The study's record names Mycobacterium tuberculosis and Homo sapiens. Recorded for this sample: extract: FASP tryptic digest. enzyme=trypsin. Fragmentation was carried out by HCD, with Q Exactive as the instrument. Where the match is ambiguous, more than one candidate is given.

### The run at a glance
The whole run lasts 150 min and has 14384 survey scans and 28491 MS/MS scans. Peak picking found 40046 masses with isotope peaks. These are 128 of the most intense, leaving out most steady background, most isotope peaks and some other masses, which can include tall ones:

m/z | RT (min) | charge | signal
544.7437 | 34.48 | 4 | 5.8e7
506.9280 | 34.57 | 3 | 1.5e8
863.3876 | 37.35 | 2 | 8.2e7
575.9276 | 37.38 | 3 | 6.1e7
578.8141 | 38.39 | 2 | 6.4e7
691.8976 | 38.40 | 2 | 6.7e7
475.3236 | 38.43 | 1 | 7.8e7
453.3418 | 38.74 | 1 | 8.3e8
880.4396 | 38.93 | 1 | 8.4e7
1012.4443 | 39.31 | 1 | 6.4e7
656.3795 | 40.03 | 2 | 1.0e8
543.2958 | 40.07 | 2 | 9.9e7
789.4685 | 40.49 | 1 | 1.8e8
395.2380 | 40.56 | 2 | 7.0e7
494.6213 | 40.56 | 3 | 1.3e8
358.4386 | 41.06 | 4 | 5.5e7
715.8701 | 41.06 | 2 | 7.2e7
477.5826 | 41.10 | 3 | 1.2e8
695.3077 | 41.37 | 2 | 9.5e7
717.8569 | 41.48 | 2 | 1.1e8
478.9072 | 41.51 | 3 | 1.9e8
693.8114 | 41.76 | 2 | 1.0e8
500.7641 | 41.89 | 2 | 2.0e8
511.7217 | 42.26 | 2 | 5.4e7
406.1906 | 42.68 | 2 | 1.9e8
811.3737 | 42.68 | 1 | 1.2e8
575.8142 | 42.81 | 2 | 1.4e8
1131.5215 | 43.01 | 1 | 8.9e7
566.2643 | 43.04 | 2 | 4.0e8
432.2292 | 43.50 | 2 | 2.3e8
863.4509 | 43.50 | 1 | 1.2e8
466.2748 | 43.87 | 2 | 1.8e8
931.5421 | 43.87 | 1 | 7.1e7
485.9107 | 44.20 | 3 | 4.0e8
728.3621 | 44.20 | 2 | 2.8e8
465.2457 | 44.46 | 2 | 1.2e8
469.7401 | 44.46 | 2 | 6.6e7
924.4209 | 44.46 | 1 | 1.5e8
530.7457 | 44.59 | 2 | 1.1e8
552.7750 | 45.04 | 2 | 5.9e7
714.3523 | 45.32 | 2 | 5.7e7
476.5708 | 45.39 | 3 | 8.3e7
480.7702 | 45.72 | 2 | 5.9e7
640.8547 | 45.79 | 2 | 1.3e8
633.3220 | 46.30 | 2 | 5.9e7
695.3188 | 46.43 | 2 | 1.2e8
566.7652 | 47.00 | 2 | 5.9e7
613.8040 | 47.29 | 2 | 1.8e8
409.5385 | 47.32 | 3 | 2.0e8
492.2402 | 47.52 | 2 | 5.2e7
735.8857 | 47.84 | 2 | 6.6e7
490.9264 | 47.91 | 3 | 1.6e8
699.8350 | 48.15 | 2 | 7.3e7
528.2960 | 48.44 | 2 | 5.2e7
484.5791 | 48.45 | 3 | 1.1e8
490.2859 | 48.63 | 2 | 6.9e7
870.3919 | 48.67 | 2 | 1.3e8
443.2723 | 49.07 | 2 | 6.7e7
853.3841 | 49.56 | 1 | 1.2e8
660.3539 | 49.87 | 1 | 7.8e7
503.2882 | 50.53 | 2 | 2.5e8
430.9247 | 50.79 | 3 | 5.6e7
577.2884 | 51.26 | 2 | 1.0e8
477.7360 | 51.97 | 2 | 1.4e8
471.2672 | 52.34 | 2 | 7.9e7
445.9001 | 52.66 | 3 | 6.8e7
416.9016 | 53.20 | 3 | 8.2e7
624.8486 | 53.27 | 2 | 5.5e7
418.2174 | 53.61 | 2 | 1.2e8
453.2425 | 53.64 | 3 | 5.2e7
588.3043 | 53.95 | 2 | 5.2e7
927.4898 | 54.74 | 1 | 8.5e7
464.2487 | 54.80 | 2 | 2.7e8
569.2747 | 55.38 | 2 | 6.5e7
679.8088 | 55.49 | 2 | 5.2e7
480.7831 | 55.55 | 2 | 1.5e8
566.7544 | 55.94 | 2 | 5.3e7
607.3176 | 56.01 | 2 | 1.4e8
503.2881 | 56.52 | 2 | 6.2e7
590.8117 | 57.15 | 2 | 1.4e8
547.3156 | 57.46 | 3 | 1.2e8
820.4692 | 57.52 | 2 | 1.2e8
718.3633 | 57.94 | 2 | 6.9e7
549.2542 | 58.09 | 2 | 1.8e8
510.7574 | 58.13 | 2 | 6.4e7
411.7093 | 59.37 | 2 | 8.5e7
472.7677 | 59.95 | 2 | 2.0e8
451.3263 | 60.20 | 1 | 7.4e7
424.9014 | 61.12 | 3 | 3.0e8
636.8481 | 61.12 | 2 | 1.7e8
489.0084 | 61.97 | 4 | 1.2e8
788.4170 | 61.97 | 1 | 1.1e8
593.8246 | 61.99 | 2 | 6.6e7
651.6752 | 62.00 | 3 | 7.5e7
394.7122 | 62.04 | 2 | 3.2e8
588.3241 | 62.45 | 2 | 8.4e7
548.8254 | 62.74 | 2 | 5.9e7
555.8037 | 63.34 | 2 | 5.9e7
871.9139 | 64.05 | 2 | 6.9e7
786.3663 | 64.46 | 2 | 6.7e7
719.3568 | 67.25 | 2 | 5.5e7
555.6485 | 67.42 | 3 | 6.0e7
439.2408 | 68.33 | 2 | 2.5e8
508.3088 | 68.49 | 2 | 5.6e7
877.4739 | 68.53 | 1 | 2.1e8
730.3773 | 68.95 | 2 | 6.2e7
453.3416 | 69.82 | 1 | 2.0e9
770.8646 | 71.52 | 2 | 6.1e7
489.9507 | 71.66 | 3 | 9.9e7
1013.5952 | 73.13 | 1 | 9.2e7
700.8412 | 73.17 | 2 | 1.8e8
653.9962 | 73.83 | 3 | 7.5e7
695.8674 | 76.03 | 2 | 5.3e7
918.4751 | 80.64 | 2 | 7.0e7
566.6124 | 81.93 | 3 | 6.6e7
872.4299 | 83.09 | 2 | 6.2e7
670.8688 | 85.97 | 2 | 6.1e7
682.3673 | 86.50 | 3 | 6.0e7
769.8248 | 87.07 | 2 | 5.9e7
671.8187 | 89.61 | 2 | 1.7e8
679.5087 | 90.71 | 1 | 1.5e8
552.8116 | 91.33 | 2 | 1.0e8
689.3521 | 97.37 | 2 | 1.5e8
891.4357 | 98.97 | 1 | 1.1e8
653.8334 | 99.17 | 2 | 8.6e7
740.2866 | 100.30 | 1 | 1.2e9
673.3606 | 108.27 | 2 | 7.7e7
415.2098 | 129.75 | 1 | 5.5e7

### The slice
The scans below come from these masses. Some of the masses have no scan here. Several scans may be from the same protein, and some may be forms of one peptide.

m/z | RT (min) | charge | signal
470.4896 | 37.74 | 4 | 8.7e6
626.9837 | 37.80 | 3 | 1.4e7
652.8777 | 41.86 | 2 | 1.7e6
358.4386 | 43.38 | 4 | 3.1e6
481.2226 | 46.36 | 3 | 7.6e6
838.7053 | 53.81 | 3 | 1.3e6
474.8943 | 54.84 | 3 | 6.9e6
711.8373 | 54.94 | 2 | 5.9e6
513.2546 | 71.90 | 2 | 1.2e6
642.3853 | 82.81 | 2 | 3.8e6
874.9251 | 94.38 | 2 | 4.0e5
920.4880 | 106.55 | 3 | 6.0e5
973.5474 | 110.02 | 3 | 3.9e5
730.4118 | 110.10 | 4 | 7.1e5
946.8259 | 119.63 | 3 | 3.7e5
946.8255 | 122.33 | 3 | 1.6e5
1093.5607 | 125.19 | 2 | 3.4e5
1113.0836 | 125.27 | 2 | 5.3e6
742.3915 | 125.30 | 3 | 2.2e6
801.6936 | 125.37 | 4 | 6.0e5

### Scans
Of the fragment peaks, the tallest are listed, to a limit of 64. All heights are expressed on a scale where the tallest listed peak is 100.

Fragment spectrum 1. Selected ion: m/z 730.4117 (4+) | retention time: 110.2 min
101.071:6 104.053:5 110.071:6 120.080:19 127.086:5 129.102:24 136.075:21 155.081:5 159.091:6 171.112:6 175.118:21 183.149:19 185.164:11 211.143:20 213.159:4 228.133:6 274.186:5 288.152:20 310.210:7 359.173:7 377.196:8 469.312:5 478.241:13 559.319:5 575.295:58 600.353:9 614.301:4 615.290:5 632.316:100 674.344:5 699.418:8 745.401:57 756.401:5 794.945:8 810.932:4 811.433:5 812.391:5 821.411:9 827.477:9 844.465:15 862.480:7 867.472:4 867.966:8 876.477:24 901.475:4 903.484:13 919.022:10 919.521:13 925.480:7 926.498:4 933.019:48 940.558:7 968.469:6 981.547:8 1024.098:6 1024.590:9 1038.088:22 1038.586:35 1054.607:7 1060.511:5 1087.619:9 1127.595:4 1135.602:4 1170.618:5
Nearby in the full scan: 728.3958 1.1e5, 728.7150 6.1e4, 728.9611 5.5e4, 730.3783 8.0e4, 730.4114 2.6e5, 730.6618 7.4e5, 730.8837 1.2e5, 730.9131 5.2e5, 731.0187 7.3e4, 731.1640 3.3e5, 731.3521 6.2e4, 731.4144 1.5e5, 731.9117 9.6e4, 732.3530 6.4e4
Possible peptides: {"KIVGAMVQIITYRDYLPLVLGPTAMR": "99%"}
Ion assignments:
- y6, 632.316
- y5, 575.295
- y7, 745.401
- b16^2, 933.019
- b18^2 13C, 1038.586
- b15^2, 876.477
- b18^2, 1038.088
- y1, 175.118
- Y immonium, 136.075
- y5^2, 288.152
- internal-LP, 211.143
- internal-LP-CO, 183.149
- y8, 844.465
- y4, 478.241
- internal-IV-CO, 185.164
- b8, 827.477
- b6, 600.353
- b19^2, 1087.619
- b14^2, 794.945
- y3, 377.196
- b15-NH3^2, 867.966
- b7, 699.418
- b17^2, 981.547
- internal-PLV, 310.210
- b9, 940.558
- y10, 1054.607
- internal-MVQ, 359.173
- internal-VQ, 228.133
- internal-LG, 171.112
- Q immonium, 101.071
- internal-GP, 155.081
- y6-NH3, 615.290
- internal-GP-CO, 127.086
- M immonium, 104.053
- b5, 469.312
- b15-H2O^2, 867.472
- internal-IV, 213.159
- y6-H2O, 614.301

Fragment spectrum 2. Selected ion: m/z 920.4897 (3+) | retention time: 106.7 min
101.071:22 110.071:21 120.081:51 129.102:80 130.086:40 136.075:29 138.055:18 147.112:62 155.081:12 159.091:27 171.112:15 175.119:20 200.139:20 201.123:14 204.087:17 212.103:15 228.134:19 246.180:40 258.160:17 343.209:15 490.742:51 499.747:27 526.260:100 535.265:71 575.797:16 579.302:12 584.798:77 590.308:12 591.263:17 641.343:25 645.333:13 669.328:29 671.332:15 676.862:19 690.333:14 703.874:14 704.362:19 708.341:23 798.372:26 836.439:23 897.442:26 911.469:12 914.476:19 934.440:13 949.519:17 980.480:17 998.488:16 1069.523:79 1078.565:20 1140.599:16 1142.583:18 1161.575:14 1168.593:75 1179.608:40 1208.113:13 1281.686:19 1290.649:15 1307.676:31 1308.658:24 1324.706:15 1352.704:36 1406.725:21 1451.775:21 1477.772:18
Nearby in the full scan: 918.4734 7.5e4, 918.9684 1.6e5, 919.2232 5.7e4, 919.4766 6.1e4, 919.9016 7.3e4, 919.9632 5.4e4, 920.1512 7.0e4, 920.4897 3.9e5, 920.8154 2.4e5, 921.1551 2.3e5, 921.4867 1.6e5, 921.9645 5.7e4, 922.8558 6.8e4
Possible peptides: {"SVRPNDEVTAVLAVQTELKECMVVK at M+1": "90%"}
Ion assignments:
- b10-H2O^2, 526.260
- y1-H2O, 129.102
- b10, 1069.523
- b11^2, 584.798
- b11, 1168.593
- b10^2, 535.265
- y1, 147.112
- b9-H2O^2, 490.742
- y1-NH3, 130.086
- y10, 1179.608
- y2, 246.180
- b13, 1352.704
- y11, 1307.676
- b6, 669.328
- b9^2, 499.747
- b8, 897.442
- b7, 798.372
- b12^2, 641.343
- y7, 836.439
- y6, 708.341
- Q immonium, 101.071
- b14, 1451.775
- y12, 1406.725
- internal-VQ-CO, 200.139
- y9, 1078.565
- internal-VQ, 228.134
- precursor-NH3^3, 914.476
- b12, 1281.686
- b13^2, 676.862
- y13, 1477.772
- y8, 949.519
- b9-H2O, 980.480
- b9, 998.488
- b11-H2O^2, 575.797
- a11, 1140.599
- internal-PN, 212.103
- b3, 343.209
- y11-NH3, 1290.649
- internal-AV, 171.112
- internal-VT, 201.123
- y12^2, 703.874
- y6-H2O, 690.333
- y11-H2O^2, 645.333
- y10^2, 590.308
- y5, 579.302

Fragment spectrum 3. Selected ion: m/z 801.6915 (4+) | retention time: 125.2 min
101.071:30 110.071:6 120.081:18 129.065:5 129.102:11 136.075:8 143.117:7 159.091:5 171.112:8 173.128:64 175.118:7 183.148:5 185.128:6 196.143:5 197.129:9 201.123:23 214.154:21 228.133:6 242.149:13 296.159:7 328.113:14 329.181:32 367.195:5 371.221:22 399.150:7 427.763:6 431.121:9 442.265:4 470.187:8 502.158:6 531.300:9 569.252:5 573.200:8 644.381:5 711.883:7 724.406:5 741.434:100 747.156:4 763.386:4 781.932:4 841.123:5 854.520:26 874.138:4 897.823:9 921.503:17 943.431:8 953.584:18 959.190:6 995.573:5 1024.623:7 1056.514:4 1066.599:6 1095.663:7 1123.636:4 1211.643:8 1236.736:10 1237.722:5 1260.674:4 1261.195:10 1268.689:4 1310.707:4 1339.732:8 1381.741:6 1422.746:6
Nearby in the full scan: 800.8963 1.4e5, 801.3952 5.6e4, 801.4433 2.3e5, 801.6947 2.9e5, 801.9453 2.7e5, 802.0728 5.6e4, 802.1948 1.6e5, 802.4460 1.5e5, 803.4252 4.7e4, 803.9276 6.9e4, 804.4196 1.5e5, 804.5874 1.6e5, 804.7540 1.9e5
Possible peptides: {"TVQIAAVVDVIRELGICPDDAAVIPIKNNR at M+1": "55%", "TVQIAAVVDVIR(cit)ELGICPDDAAVIPIKNNR": "15%", "another sequence or form": "30%"}
Ion assignments, taking the likeliest candidate:
- y6, 741.434
- a2, 173.128
- b3, 329.181
- Q immonium, 101.071
- y7, 854.520
- b2, 201.123
- y6^2, 371.221
- internal-QI-CO, 214.154
- y8, 953.584
- internal-PDD, 328.113
- internal-QI, 242.149
- internal-CPDD, 431.121
- y4, 531.300
- internal-AV, 171.112
- internal-PDDAA, 470.187
- internal-PDDA, 399.150
- y1, 175.118
- y10, 1095.663
- y9, 1024.623
- y13^2, 711.883
- internal-AV-CO, 143.117
- internal-VQ, 228.133
- y7^2, 427.763
- internal-IA, 185.128
- y6-NH3, 724.406
- internal-PDDAAV, 569.252
- y5, 644.381
- y14^2, 763.386
- y23^2, 1260.674
- b4, 442.265

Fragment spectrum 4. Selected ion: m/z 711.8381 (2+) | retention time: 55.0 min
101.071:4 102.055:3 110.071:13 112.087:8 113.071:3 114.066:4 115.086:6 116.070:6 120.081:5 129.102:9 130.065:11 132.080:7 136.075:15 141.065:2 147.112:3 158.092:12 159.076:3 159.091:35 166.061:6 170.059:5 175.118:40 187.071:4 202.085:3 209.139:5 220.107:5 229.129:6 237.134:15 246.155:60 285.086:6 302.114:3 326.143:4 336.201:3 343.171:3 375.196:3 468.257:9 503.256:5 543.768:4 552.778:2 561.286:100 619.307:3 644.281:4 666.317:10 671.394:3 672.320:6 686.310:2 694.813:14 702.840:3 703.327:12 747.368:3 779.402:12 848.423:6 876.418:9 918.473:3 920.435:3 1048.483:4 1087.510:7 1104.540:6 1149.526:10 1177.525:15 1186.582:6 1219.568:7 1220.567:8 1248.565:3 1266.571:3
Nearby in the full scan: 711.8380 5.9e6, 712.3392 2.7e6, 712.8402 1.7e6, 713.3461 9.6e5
Possible peptides: {"WDGERLYQEAR": "99%"}
Ion assignments:
- y9^2, 561.286
- y2, 246.155
- y1, 175.118
- W immonium, 159.091
- Y immonium, 136.075
- b9, 1177.525
- y1-NH3, 158.092
- y6, 779.402
- precursor-NH3^2, 703.327
- y5, 666.317
- a9, 1149.526
- y7^2, 468.257
- R-NH3 immonium, 112.087
- a10, 1220.567
- y10-NH3, 1219.568
- y9-NH3, 1104.540
- y2-NH3, 229.129
- y4, 503.256
- Q immonium, 101.071
- b8, 1048.483
- internal-GE, 187.071
- b5, 644.281
- y7-NH3, 918.473
- b7, 920.435
- internal-GE-CO, 159.076
- b2, 302.114
- E immonium, 102.055
- precursor-H2O^2, 702.840
- y3, 375.196
- b10, 1248.565
- internal-GER, 343.171
- y9-NH3^2, 552.778

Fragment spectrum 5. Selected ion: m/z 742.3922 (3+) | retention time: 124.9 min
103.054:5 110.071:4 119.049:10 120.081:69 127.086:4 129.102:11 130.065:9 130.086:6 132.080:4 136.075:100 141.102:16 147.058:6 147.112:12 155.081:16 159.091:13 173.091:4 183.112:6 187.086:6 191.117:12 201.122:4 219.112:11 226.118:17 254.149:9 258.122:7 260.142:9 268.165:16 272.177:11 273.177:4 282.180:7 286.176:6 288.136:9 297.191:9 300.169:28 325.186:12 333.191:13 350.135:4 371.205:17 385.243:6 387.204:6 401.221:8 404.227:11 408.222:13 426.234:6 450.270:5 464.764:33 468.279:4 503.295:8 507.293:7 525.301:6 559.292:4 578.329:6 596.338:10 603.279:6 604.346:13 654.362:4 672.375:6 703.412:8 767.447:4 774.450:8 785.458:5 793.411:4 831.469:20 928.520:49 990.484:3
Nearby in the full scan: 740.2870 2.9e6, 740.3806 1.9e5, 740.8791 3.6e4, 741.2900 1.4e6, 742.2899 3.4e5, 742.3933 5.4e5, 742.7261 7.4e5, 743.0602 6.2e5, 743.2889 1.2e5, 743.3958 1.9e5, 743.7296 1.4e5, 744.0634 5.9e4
Possible peptides: {"ATLVC(pam)LISDFYPGAVTVAWK": "90%"}
Ion assignments:
- Y immonium, 136.075
- F immonium, 120.081
- y9, 928.520
- y9^2, 464.764
- y8, 831.469
- internal-PGA, 226.118
- b3-H2O, 268.165
- b2-H2O, 155.081
- W immonium, 159.091
- y2, 333.191
- y5, 604.346
- internal-PGAV, 325.186
- y1, 147.112
- y3, 404.227
- y1-H2O, 129.102
- internal-C(pam)L-CO, 260.142
- internal-C(pam)L, 288.136
- y6, 703.412
- y4, 503.295
- internal-C(pam)LI, 401.221
- y7, 774.450
- internal-AW, 258.122
- b6, 672.375
- internal-IS-H2O, 183.112
- b3, 286.176
- b4, 385.243
- y1-NH3, 130.086
- internal-PGAVT, 426.234
- internal-PGAVTV, 525.301
- y3-NH3, 387.204
- b7, 785.458
- internal-IS, 201.122
- b6-H2O, 654.362
- b5, 559.292
- b7-H2O, 767.447
- internal-SDF, 350.135
- b2, 173.091

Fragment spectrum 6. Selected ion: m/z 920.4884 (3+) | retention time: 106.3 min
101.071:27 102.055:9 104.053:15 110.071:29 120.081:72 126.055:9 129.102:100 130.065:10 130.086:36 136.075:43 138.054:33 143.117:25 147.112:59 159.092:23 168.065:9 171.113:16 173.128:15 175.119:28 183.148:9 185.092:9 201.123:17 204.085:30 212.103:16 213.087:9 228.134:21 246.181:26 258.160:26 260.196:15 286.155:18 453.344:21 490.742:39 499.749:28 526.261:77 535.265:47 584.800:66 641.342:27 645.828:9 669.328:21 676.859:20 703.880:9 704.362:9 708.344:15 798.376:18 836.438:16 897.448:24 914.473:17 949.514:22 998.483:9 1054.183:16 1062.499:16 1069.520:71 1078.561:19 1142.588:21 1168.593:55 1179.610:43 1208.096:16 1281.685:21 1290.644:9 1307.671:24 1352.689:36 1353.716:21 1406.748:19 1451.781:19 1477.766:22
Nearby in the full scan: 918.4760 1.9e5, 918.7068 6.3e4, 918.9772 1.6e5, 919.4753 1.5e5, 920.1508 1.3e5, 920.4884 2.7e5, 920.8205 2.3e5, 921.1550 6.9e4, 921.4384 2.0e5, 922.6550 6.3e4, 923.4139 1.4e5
Possible peptides: {"SVRPNDEVTAVLAVQTELKECMVVK at M+1": "99%"}
Ion assignments:
- y1-H2O, 129.102
- b10-H2O^2, 526.261
- b10, 1069.520
- b11^2, 584.800
- y1, 147.112
- b11, 1168.593
- b10^2, 535.265
- y10, 1179.610
- b9-H2O^2, 490.742
- y1-NH3, 130.086
- b9^2, 499.749
- Q immonium, 101.071
- b12^2, 641.342
- y2, 246.181
- internal-AV-CO, 143.117
- y11, 1307.671
- b8, 897.448
- y8, 949.514
- y13, 1477.766
- b6, 669.328
- b12, 1281.685
- internal-VQ, 228.134
- b13^2, 676.859
- y9, 1078.561
- b14, 1451.781
- y12, 1406.748
- b7, 798.376
- precursor-NH3^3, 914.473
- internal-VT, 201.123
- internal-PN, 212.103
- y7, 836.438
- internal-AV, 171.113
- y6, 708.344
- M immonium, 104.053
- y3^2, 173.128
- y11-NH3^2, 645.828
- y12^2, 703.880
- y11-NH3, 1290.644
- E immonium, 102.055
- b9, 998.483

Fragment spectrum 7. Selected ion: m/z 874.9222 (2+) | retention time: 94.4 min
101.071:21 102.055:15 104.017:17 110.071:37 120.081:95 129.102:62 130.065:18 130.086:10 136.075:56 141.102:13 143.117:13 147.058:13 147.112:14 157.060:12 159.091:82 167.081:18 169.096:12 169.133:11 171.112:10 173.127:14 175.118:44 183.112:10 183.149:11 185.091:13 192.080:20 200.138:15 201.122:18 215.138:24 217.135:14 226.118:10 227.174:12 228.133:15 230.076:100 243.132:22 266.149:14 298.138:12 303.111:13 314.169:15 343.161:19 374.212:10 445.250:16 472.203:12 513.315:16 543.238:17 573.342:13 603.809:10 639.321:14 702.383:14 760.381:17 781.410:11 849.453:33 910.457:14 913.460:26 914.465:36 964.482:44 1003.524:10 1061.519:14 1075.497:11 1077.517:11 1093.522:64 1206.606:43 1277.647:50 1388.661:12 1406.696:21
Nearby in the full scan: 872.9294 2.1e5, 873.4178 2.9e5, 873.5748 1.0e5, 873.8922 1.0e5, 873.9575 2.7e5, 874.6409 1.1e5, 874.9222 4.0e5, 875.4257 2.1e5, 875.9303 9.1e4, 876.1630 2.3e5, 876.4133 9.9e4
Possible peptides: {"N(deam)NLEALEDFEKAAGAR": "50%", "NN(deam)LEALEDFEKAAGAR": "45%"}
Ion assignments, taking the likeliest candidate:
- b2, 230.076
- F immonium, 120.081
- y10, 1093.522
- y12, 1277.647
- y9, 964.482
- y1, 175.118
- y11, 1206.606
- y8, 849.453
- internal-LE-CO, 215.138
- internal-LE, 243.132
- y13, 1406.696
- b3, 343.161
- b5, 543.238
- y14^2, 760.381
- y5, 445.250
- internal-KA, 200.138
- E immonium, 102.055
- internal-NL, 228.133
- internal-LEA, 314.169
- y7, 702.383
- y12^2, 639.321
- y6, 573.342
- b4, 472.203
- y13-H2O, 1388.661
- y10-H2O, 1075.497
- y11^2, 603.809
- y4, 374.212

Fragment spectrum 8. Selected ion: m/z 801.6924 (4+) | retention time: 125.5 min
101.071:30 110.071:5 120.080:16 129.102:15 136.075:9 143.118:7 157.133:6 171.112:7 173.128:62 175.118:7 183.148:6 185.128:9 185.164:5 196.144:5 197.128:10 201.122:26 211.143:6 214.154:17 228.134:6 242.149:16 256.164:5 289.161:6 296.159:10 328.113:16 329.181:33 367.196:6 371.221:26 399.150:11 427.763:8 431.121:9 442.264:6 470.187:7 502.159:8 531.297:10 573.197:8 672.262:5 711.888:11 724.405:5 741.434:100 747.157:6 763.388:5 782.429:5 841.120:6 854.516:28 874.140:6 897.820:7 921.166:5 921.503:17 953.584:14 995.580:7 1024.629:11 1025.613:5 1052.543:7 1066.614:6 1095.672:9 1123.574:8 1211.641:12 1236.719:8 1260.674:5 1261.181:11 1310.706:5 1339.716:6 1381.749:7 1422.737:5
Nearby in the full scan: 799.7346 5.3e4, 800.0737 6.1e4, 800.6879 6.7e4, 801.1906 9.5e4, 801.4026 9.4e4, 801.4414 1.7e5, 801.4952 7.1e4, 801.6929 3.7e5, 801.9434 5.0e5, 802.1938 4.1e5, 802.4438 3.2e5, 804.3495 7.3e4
Possible peptides: {"TVQIAAVVDVIRELGICPDDAAVIPIKNNR at M+1": "90%"}
Ion assignments:
- y6, 741.434
- a2, 173.128
- b3, 329.181
- Q immonium, 101.071
- y7, 854.516
- y6^2, 371.221
- b2, 201.122
- y26^3 13C, 921.503
- internal-QI-CO, 214.154
- internal-PDD, 328.113
- internal-QI, 242.149
- y8, 953.584
- internal-PDDA, 399.150
- y23^2 13C, 1261.181
- y9, 1024.629
- y13^2, 711.888
- y4, 531.297
- internal-IA, 185.128
- internal-CPDD, 431.121
- y7^2, 427.763
- internal-PDDAA, 470.187
- internal-AV-CO, 143.118
- internal-AV, 171.112
- y1, 175.118
- internal-IP-CO, 183.148
- b4, 442.264
- y2, 289.161
- internal-VQ, 228.134
- internal-IP, 211.143
- internal-IA-CO, 157.133
- y26^3, 921.166
- y14^2, 763.388
- internal-IAA, 256.164
- y23^2, 1260.674
- y6-NH3, 724.405

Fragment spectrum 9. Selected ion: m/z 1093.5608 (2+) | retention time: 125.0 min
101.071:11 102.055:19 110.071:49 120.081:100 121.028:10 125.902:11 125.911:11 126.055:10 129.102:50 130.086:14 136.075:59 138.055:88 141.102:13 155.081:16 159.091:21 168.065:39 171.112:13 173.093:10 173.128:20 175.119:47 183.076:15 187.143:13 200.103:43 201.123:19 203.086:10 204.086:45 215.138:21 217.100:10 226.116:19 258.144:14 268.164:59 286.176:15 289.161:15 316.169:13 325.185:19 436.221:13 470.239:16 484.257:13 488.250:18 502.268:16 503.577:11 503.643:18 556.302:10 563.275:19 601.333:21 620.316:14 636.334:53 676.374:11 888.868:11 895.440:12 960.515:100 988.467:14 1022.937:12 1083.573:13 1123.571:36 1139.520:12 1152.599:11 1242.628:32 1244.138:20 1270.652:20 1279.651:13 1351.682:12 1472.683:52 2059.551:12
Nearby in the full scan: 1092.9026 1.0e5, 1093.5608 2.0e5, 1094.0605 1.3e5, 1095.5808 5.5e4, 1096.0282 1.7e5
Possible peptides: {"ATLVCLISDFYPGAVTVAW(diox)K": "85%", "another sequence or form": "15%"}
Ion assignments:
- F immonium, 120.081
- y9, 960.515
- Y immonium, 136.075
- b3-H2O, 268.164
- y5, 636.334
- y13, 1472.683
- y1-H2O, 129.102
- y10, 1123.571
- W immonium, 159.091
- b6, 601.333
- y11, 1270.652
- internal-PGAV, 325.185
- internal-PGA, 226.116
- b5, 488.250
- b5-H2O, 470.239
- b2-H2O, 155.081
- b3, 286.176
- y1-NH3, 130.086
- y3, 436.221
- internal-LVC, 316.169
- b2, 173.093

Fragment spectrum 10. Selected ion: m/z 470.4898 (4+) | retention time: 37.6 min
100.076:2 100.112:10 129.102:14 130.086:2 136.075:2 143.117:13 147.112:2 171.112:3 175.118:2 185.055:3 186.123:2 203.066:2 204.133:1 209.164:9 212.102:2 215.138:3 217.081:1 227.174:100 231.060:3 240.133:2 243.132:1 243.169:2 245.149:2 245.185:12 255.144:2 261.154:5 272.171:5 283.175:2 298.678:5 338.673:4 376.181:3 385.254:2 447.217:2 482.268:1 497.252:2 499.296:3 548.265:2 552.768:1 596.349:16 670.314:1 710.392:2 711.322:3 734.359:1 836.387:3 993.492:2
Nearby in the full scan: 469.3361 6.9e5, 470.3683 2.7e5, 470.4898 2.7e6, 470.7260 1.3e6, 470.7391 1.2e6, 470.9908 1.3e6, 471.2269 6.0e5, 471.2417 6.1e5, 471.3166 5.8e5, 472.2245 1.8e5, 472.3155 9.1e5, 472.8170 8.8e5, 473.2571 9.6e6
Possible peptides: {"AVLEKTDEPGKYTADGGK": "99%"}
Ion assignments:
- y1-H2O, 129.102
- a2, 143.117
- y3, 261.154
- y7, 711.322
- b2, 171.112
- y4, 376.181
- y10^2, 497.252
- y6, 548.265
- y10, 993.492
- y2-H2O, 186.123
- Y immonium, 136.075
- y1, 147.112
- y5, 447.217
- y1-NH3, 130.086
- y11-H2O^2, 552.768
- y2, 204.133

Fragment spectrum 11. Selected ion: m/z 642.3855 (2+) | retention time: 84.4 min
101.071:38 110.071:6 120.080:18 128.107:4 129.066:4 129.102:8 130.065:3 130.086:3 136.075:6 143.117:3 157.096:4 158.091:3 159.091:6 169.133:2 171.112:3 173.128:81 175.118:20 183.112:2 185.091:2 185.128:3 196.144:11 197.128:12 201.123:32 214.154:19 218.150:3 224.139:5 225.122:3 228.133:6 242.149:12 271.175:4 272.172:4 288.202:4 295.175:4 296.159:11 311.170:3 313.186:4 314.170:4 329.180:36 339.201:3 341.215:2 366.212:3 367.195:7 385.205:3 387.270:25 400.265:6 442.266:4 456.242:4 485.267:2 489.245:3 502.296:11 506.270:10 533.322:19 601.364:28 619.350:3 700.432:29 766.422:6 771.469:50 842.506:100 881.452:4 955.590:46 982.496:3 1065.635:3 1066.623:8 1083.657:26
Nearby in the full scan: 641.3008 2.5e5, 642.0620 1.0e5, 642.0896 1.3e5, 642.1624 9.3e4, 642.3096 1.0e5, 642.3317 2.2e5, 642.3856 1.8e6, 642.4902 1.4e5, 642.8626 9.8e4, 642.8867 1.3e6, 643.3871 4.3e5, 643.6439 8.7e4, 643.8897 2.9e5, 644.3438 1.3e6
Possible peptides: {"TVQIAAVVDVIR": "99%"}
Ion assignments:
- y8, 842.506
- a2, 173.128
- y7, 771.469
- y9, 955.590
- Q immonium, 101.071
- b3, 329.180
- b2, 201.123
- y6, 700.432
- y5, 601.364
- y10, 1083.657
- y3, 387.270
- y1, 175.118
- y10-H2O^2, 533.322
- internal-QI-CO, 214.154
- internal-QI, 242.149
- y4, 502.296
- y10-NH3, 1066.623
- internal-VQ, 228.133
- y2-NH3, 271.175
- b4, 442.266
- internal-QIA, 313.186
- internal-VVD, 314.170
- y2, 288.202
- internal-IA, 185.128
- internal-AV-CO, 143.117
- internal-AV, 171.112
- y1-NH3, 158.091
- y10-H2O, 1065.635
- internal-AVVD, 385.205
- b3-H2O, 311.170
- y4-NH3, 485.267
- b2-H2O, 183.112
- internal-VQI, 341.215

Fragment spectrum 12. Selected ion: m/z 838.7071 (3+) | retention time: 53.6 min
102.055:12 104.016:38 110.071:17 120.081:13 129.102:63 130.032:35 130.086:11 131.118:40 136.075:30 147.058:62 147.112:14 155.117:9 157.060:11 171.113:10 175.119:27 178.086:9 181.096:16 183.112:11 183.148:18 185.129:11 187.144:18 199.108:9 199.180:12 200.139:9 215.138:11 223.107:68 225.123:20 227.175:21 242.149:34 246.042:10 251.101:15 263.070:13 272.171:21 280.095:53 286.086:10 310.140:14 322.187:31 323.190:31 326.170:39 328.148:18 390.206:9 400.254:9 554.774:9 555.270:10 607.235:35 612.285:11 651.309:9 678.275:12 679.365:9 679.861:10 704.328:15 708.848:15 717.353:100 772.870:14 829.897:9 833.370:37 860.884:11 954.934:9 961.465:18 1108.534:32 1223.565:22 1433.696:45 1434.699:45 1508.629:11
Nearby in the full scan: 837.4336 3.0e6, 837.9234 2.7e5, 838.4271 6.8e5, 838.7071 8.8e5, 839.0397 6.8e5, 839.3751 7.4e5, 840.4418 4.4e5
Possible peptides: {"SYSCQVTHEGSTVEKTVAPTEC(pam)S": "40%", "another sequence or form": "60%"}
Ion assignments:
- a2, 223.107
- y2, 280.095
- y5, 607.235
- Y immonium, 136.075
- H immonium, 110.071
- b2, 251.101
- a3, 310.140
- y6, 678.275
- E immonium, 102.055
- b16-NH3^2, 860.884
- b14, 1508.629

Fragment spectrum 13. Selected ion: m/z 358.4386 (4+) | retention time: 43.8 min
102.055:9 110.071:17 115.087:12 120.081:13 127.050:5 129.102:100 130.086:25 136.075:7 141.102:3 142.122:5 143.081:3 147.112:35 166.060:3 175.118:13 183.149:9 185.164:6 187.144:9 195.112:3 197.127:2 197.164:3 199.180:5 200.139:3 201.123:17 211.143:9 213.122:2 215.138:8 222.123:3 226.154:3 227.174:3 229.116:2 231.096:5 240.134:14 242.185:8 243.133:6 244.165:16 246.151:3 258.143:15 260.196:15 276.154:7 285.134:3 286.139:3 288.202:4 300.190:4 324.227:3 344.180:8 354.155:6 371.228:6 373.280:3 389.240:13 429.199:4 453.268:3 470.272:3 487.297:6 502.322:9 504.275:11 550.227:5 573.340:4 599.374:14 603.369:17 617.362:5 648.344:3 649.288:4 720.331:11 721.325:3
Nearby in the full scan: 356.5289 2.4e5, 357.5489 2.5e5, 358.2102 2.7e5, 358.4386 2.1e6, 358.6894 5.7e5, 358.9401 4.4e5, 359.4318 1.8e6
Possible peptides: {"DELQDVQLTEIK": "75%", "another sequence or form": "25%"}
Ion assignments:
- y1-H2O, 129.102
- y1, 147.112
- y1-NH3, 130.086
- y5, 603.369
- y2, 260.196
- y3, 389.240
- E immonium, 102.055
- y2-H2O, 242.185
- y3-H2O, 371.228

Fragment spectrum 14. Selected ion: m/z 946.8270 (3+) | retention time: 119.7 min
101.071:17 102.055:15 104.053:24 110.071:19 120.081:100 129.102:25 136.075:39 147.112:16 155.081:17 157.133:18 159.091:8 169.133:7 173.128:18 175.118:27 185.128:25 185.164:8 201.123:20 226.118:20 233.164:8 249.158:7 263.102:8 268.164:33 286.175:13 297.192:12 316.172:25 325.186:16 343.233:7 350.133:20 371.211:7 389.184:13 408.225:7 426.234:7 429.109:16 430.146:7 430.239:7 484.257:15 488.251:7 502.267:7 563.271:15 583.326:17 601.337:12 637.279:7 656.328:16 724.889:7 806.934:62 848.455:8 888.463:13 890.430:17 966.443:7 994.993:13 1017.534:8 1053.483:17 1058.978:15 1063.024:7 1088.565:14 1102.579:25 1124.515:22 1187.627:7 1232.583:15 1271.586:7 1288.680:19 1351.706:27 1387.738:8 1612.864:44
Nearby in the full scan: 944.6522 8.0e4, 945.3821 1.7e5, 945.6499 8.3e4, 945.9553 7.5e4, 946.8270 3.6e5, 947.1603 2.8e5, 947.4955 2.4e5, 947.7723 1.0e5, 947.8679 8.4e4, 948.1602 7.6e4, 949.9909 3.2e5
Against scan 5, this peptide measures about 613.30 Da heavier. Recurring here: that scan's b3 and y1. Shifted by that mass: scan 5's y3 to 1017.534 (y9 here), y7 to 1387.738 (y13 here).
Possible peptides: {"ATLVCLISDFYPGAVTVAWKADSSPVK": "99%"}
Ion assignments:
- F immonium, 120.081
- y16^2, 806.934
- y16, 1612.864
- Y immonium, 136.075
- b3-H2O, 268.164
- y1-H2O, 129.102
- internal-IS, 201.123
- internal-SDF, 350.133
- internal-PGA, 226.118
- y12, 1288.680
- internal-IS-CO, 173.128
- b6-H2O, 583.326
- b2-H2O, 155.081
- y1, 147.112
- internal-PGAV, 325.186
- y10, 1088.565
- b3, 286.175
- y17^2, 888.463
- b6, 601.337
- W immonium, 159.091
- internal-DF, 263.102
- y13, 1387.738
- y9, 1017.534
- b5, 488.251
- y3, 343.233
- y20^2, 1063.024
- internal-PGAVT, 426.234
- y11, 1187.627

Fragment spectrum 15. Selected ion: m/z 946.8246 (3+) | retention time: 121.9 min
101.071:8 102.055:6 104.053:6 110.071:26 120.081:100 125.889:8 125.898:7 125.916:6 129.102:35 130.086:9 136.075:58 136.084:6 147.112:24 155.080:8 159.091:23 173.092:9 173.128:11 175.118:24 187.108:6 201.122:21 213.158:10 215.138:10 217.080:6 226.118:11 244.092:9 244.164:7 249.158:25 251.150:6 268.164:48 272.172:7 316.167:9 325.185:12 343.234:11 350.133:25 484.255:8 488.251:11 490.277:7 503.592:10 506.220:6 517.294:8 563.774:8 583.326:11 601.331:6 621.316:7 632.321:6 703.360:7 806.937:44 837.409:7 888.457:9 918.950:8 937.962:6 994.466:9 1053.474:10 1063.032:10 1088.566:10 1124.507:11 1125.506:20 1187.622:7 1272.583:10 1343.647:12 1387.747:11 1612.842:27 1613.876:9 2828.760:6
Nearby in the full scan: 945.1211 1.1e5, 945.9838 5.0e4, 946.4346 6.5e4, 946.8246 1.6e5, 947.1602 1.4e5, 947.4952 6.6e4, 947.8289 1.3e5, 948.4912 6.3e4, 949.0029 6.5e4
The same precursor as scan 14, but 2 min later. The peaks in common include scan 14's y3, y10, y11, y13, y16, y16^2, y17^2 and y20^2.
Possible peptides: {"ATLVCLISDFYPGAVTVAWKADSSPVK": "99%"}
Ion assignments:
- F immonium, 120.081
- Y immonium, 136.075
- b3-H2O, 268.164
- y16^2, 806.937
- y1-H2O, 129.102
- y16, 1612.842
- internal-SDF, 350.133
- y1, 147.112
- W immonium, 159.091
- internal-IS, 201.122
- internal-PGAV, 325.185
- y3, 343.234
- b6-H2O, 583.326
- b5, 488.251
- y13, 1387.747
- internal-PGA, 226.118
- internal-IS-CO, 173.128
- internal-LV, 213.158
- y10, 1088.566
- y20^2, 1063.032
- internal-TL, 215.138
- b2, 173.092
- y1-NH3, 130.086
- internal-LVC, 316.167
- y17^2, 888.457
- b2-H2O, 155.080
- y5, 517.294
- y7, 703.360
- y11, 1187.622
- b6, 601.331
- y6, 632.321

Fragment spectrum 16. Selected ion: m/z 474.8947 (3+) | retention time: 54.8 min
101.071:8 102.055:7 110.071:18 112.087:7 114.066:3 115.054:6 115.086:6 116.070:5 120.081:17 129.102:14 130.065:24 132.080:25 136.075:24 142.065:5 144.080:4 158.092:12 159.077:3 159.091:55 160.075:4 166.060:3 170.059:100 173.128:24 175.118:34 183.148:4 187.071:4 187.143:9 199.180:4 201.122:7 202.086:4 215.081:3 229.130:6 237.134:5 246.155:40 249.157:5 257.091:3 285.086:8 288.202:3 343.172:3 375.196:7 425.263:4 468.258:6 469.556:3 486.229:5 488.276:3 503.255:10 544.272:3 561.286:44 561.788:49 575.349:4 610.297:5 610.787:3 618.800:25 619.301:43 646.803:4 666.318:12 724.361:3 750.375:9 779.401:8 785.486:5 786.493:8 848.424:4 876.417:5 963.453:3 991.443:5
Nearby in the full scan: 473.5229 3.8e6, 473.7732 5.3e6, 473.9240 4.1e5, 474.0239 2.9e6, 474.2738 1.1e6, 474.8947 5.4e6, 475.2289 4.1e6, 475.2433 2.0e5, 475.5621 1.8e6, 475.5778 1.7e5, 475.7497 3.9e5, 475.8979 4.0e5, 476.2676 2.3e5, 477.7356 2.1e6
Same neutral mass as scan 4, at another charge and at about the same time. The peaks in common include scan 4's y1, y2, y3, y4, y5, y6, y7^2 and y9^2.
Possible peptides: {"WDGERLYQEAR": "99%"}
Ion assignments:
- W immonium, 159.091
- y9^2 13C, 561.788
- y9^2, 561.286
- y2, 246.155
- y1, 175.118
- y10^2, 618.800
- Y immonium, 136.075
- y5, 666.318
- y1-NH3, 158.092
- y4, 503.255
- y6, 779.401
- Q immonium, 101.071
- E immonium, 102.055
- y3, 375.196
- R-NH3 immonium, 112.087
- y2-NH3, 229.130
- y7^2, 468.258
- y4-NH3, 486.229
- internal-GER, 343.172

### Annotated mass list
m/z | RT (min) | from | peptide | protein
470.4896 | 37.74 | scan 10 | AVLEKTDEPGKYTADGGK | LCN1
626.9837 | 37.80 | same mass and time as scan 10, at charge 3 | AVLEKTDEPGKYTADGGK | LCN1
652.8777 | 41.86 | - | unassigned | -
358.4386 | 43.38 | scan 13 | DELQDVQLTEIK (uncertain) | -
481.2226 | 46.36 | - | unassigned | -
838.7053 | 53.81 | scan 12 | SYSCQVTHEGSTVEKTVAPTEC(pam)S (only a guess) | IGLC2 (or a close relative), if the peptide is right
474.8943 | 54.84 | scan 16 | WDGERLYQEAR | MPO
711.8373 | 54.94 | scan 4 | WDGERLYQEAR | MPO
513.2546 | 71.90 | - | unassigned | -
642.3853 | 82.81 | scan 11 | TVQIAAVVDVIR | PIP
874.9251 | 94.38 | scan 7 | N(deam)NLEALEDFEKAAGAR (site uncertain) | LCN1 (or a close relative)
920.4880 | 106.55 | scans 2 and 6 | SVRPNDEVTAVLAVQTELKECMVVK at M+1 | PIP
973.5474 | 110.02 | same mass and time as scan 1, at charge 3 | KIVGAMVQIITYRDYLPLVLGPTAMR | MPO
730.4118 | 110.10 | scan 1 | KIVGAMVQIITYRDYLPLVLGPTAMR | MPO
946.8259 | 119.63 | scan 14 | ATLVCLISDFYPGAVTVAWKADSSPVK | IGLC2 (or a close relative)
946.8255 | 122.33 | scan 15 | ATLVCLISDFYPGAVTVAWKADSSPVK | IGLC2 (or a close relative)
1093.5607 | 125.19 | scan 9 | ATLVCLISDFYPGAVTVAW(diox)K | IGLC2 (or a close relative)
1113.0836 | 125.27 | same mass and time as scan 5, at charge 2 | ATLVC(pam)LISDFYPGAVTVAWK | IGLC2 (or a close relative)
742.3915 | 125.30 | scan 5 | ATLVC(pam)LISDFYPGAVTVAWK | IGLC2 (or a close relative)
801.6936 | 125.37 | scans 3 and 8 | TVQIAAVVDVIRELGICPDDAAVIPIKNNR at M+1 | PIP

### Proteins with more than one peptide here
- Scans 1, 4 and 16: 2 peptides of Myeloperoxidase (MPO, P05164). These scans cover residues 437-473 of its 745 residues.
- Scans 2, 6, 8 and 11: 3 peptides of Prolactin-inducible protein (PIP, P12273). These scans cover residues 45-69 and 107-136 of its 146 residues. Scan 3 may belong here too.
- Scans 5, 9, 14 and 15: 2 peptides of Immunoglobulin lambda constant 2 (IGLC2, P0DOY2). These scans cover residues 24-50 of its 106 residues. Each could also come from a close relative. Scan 12 may belong here too.
- Scans 7 and 10: 2 peptides of Lipocalin-1 (LCN1, P31025). These scans cover residues 84-101 and 140-155 of its 176 residues. 1 of the peptides could also come from a close relative.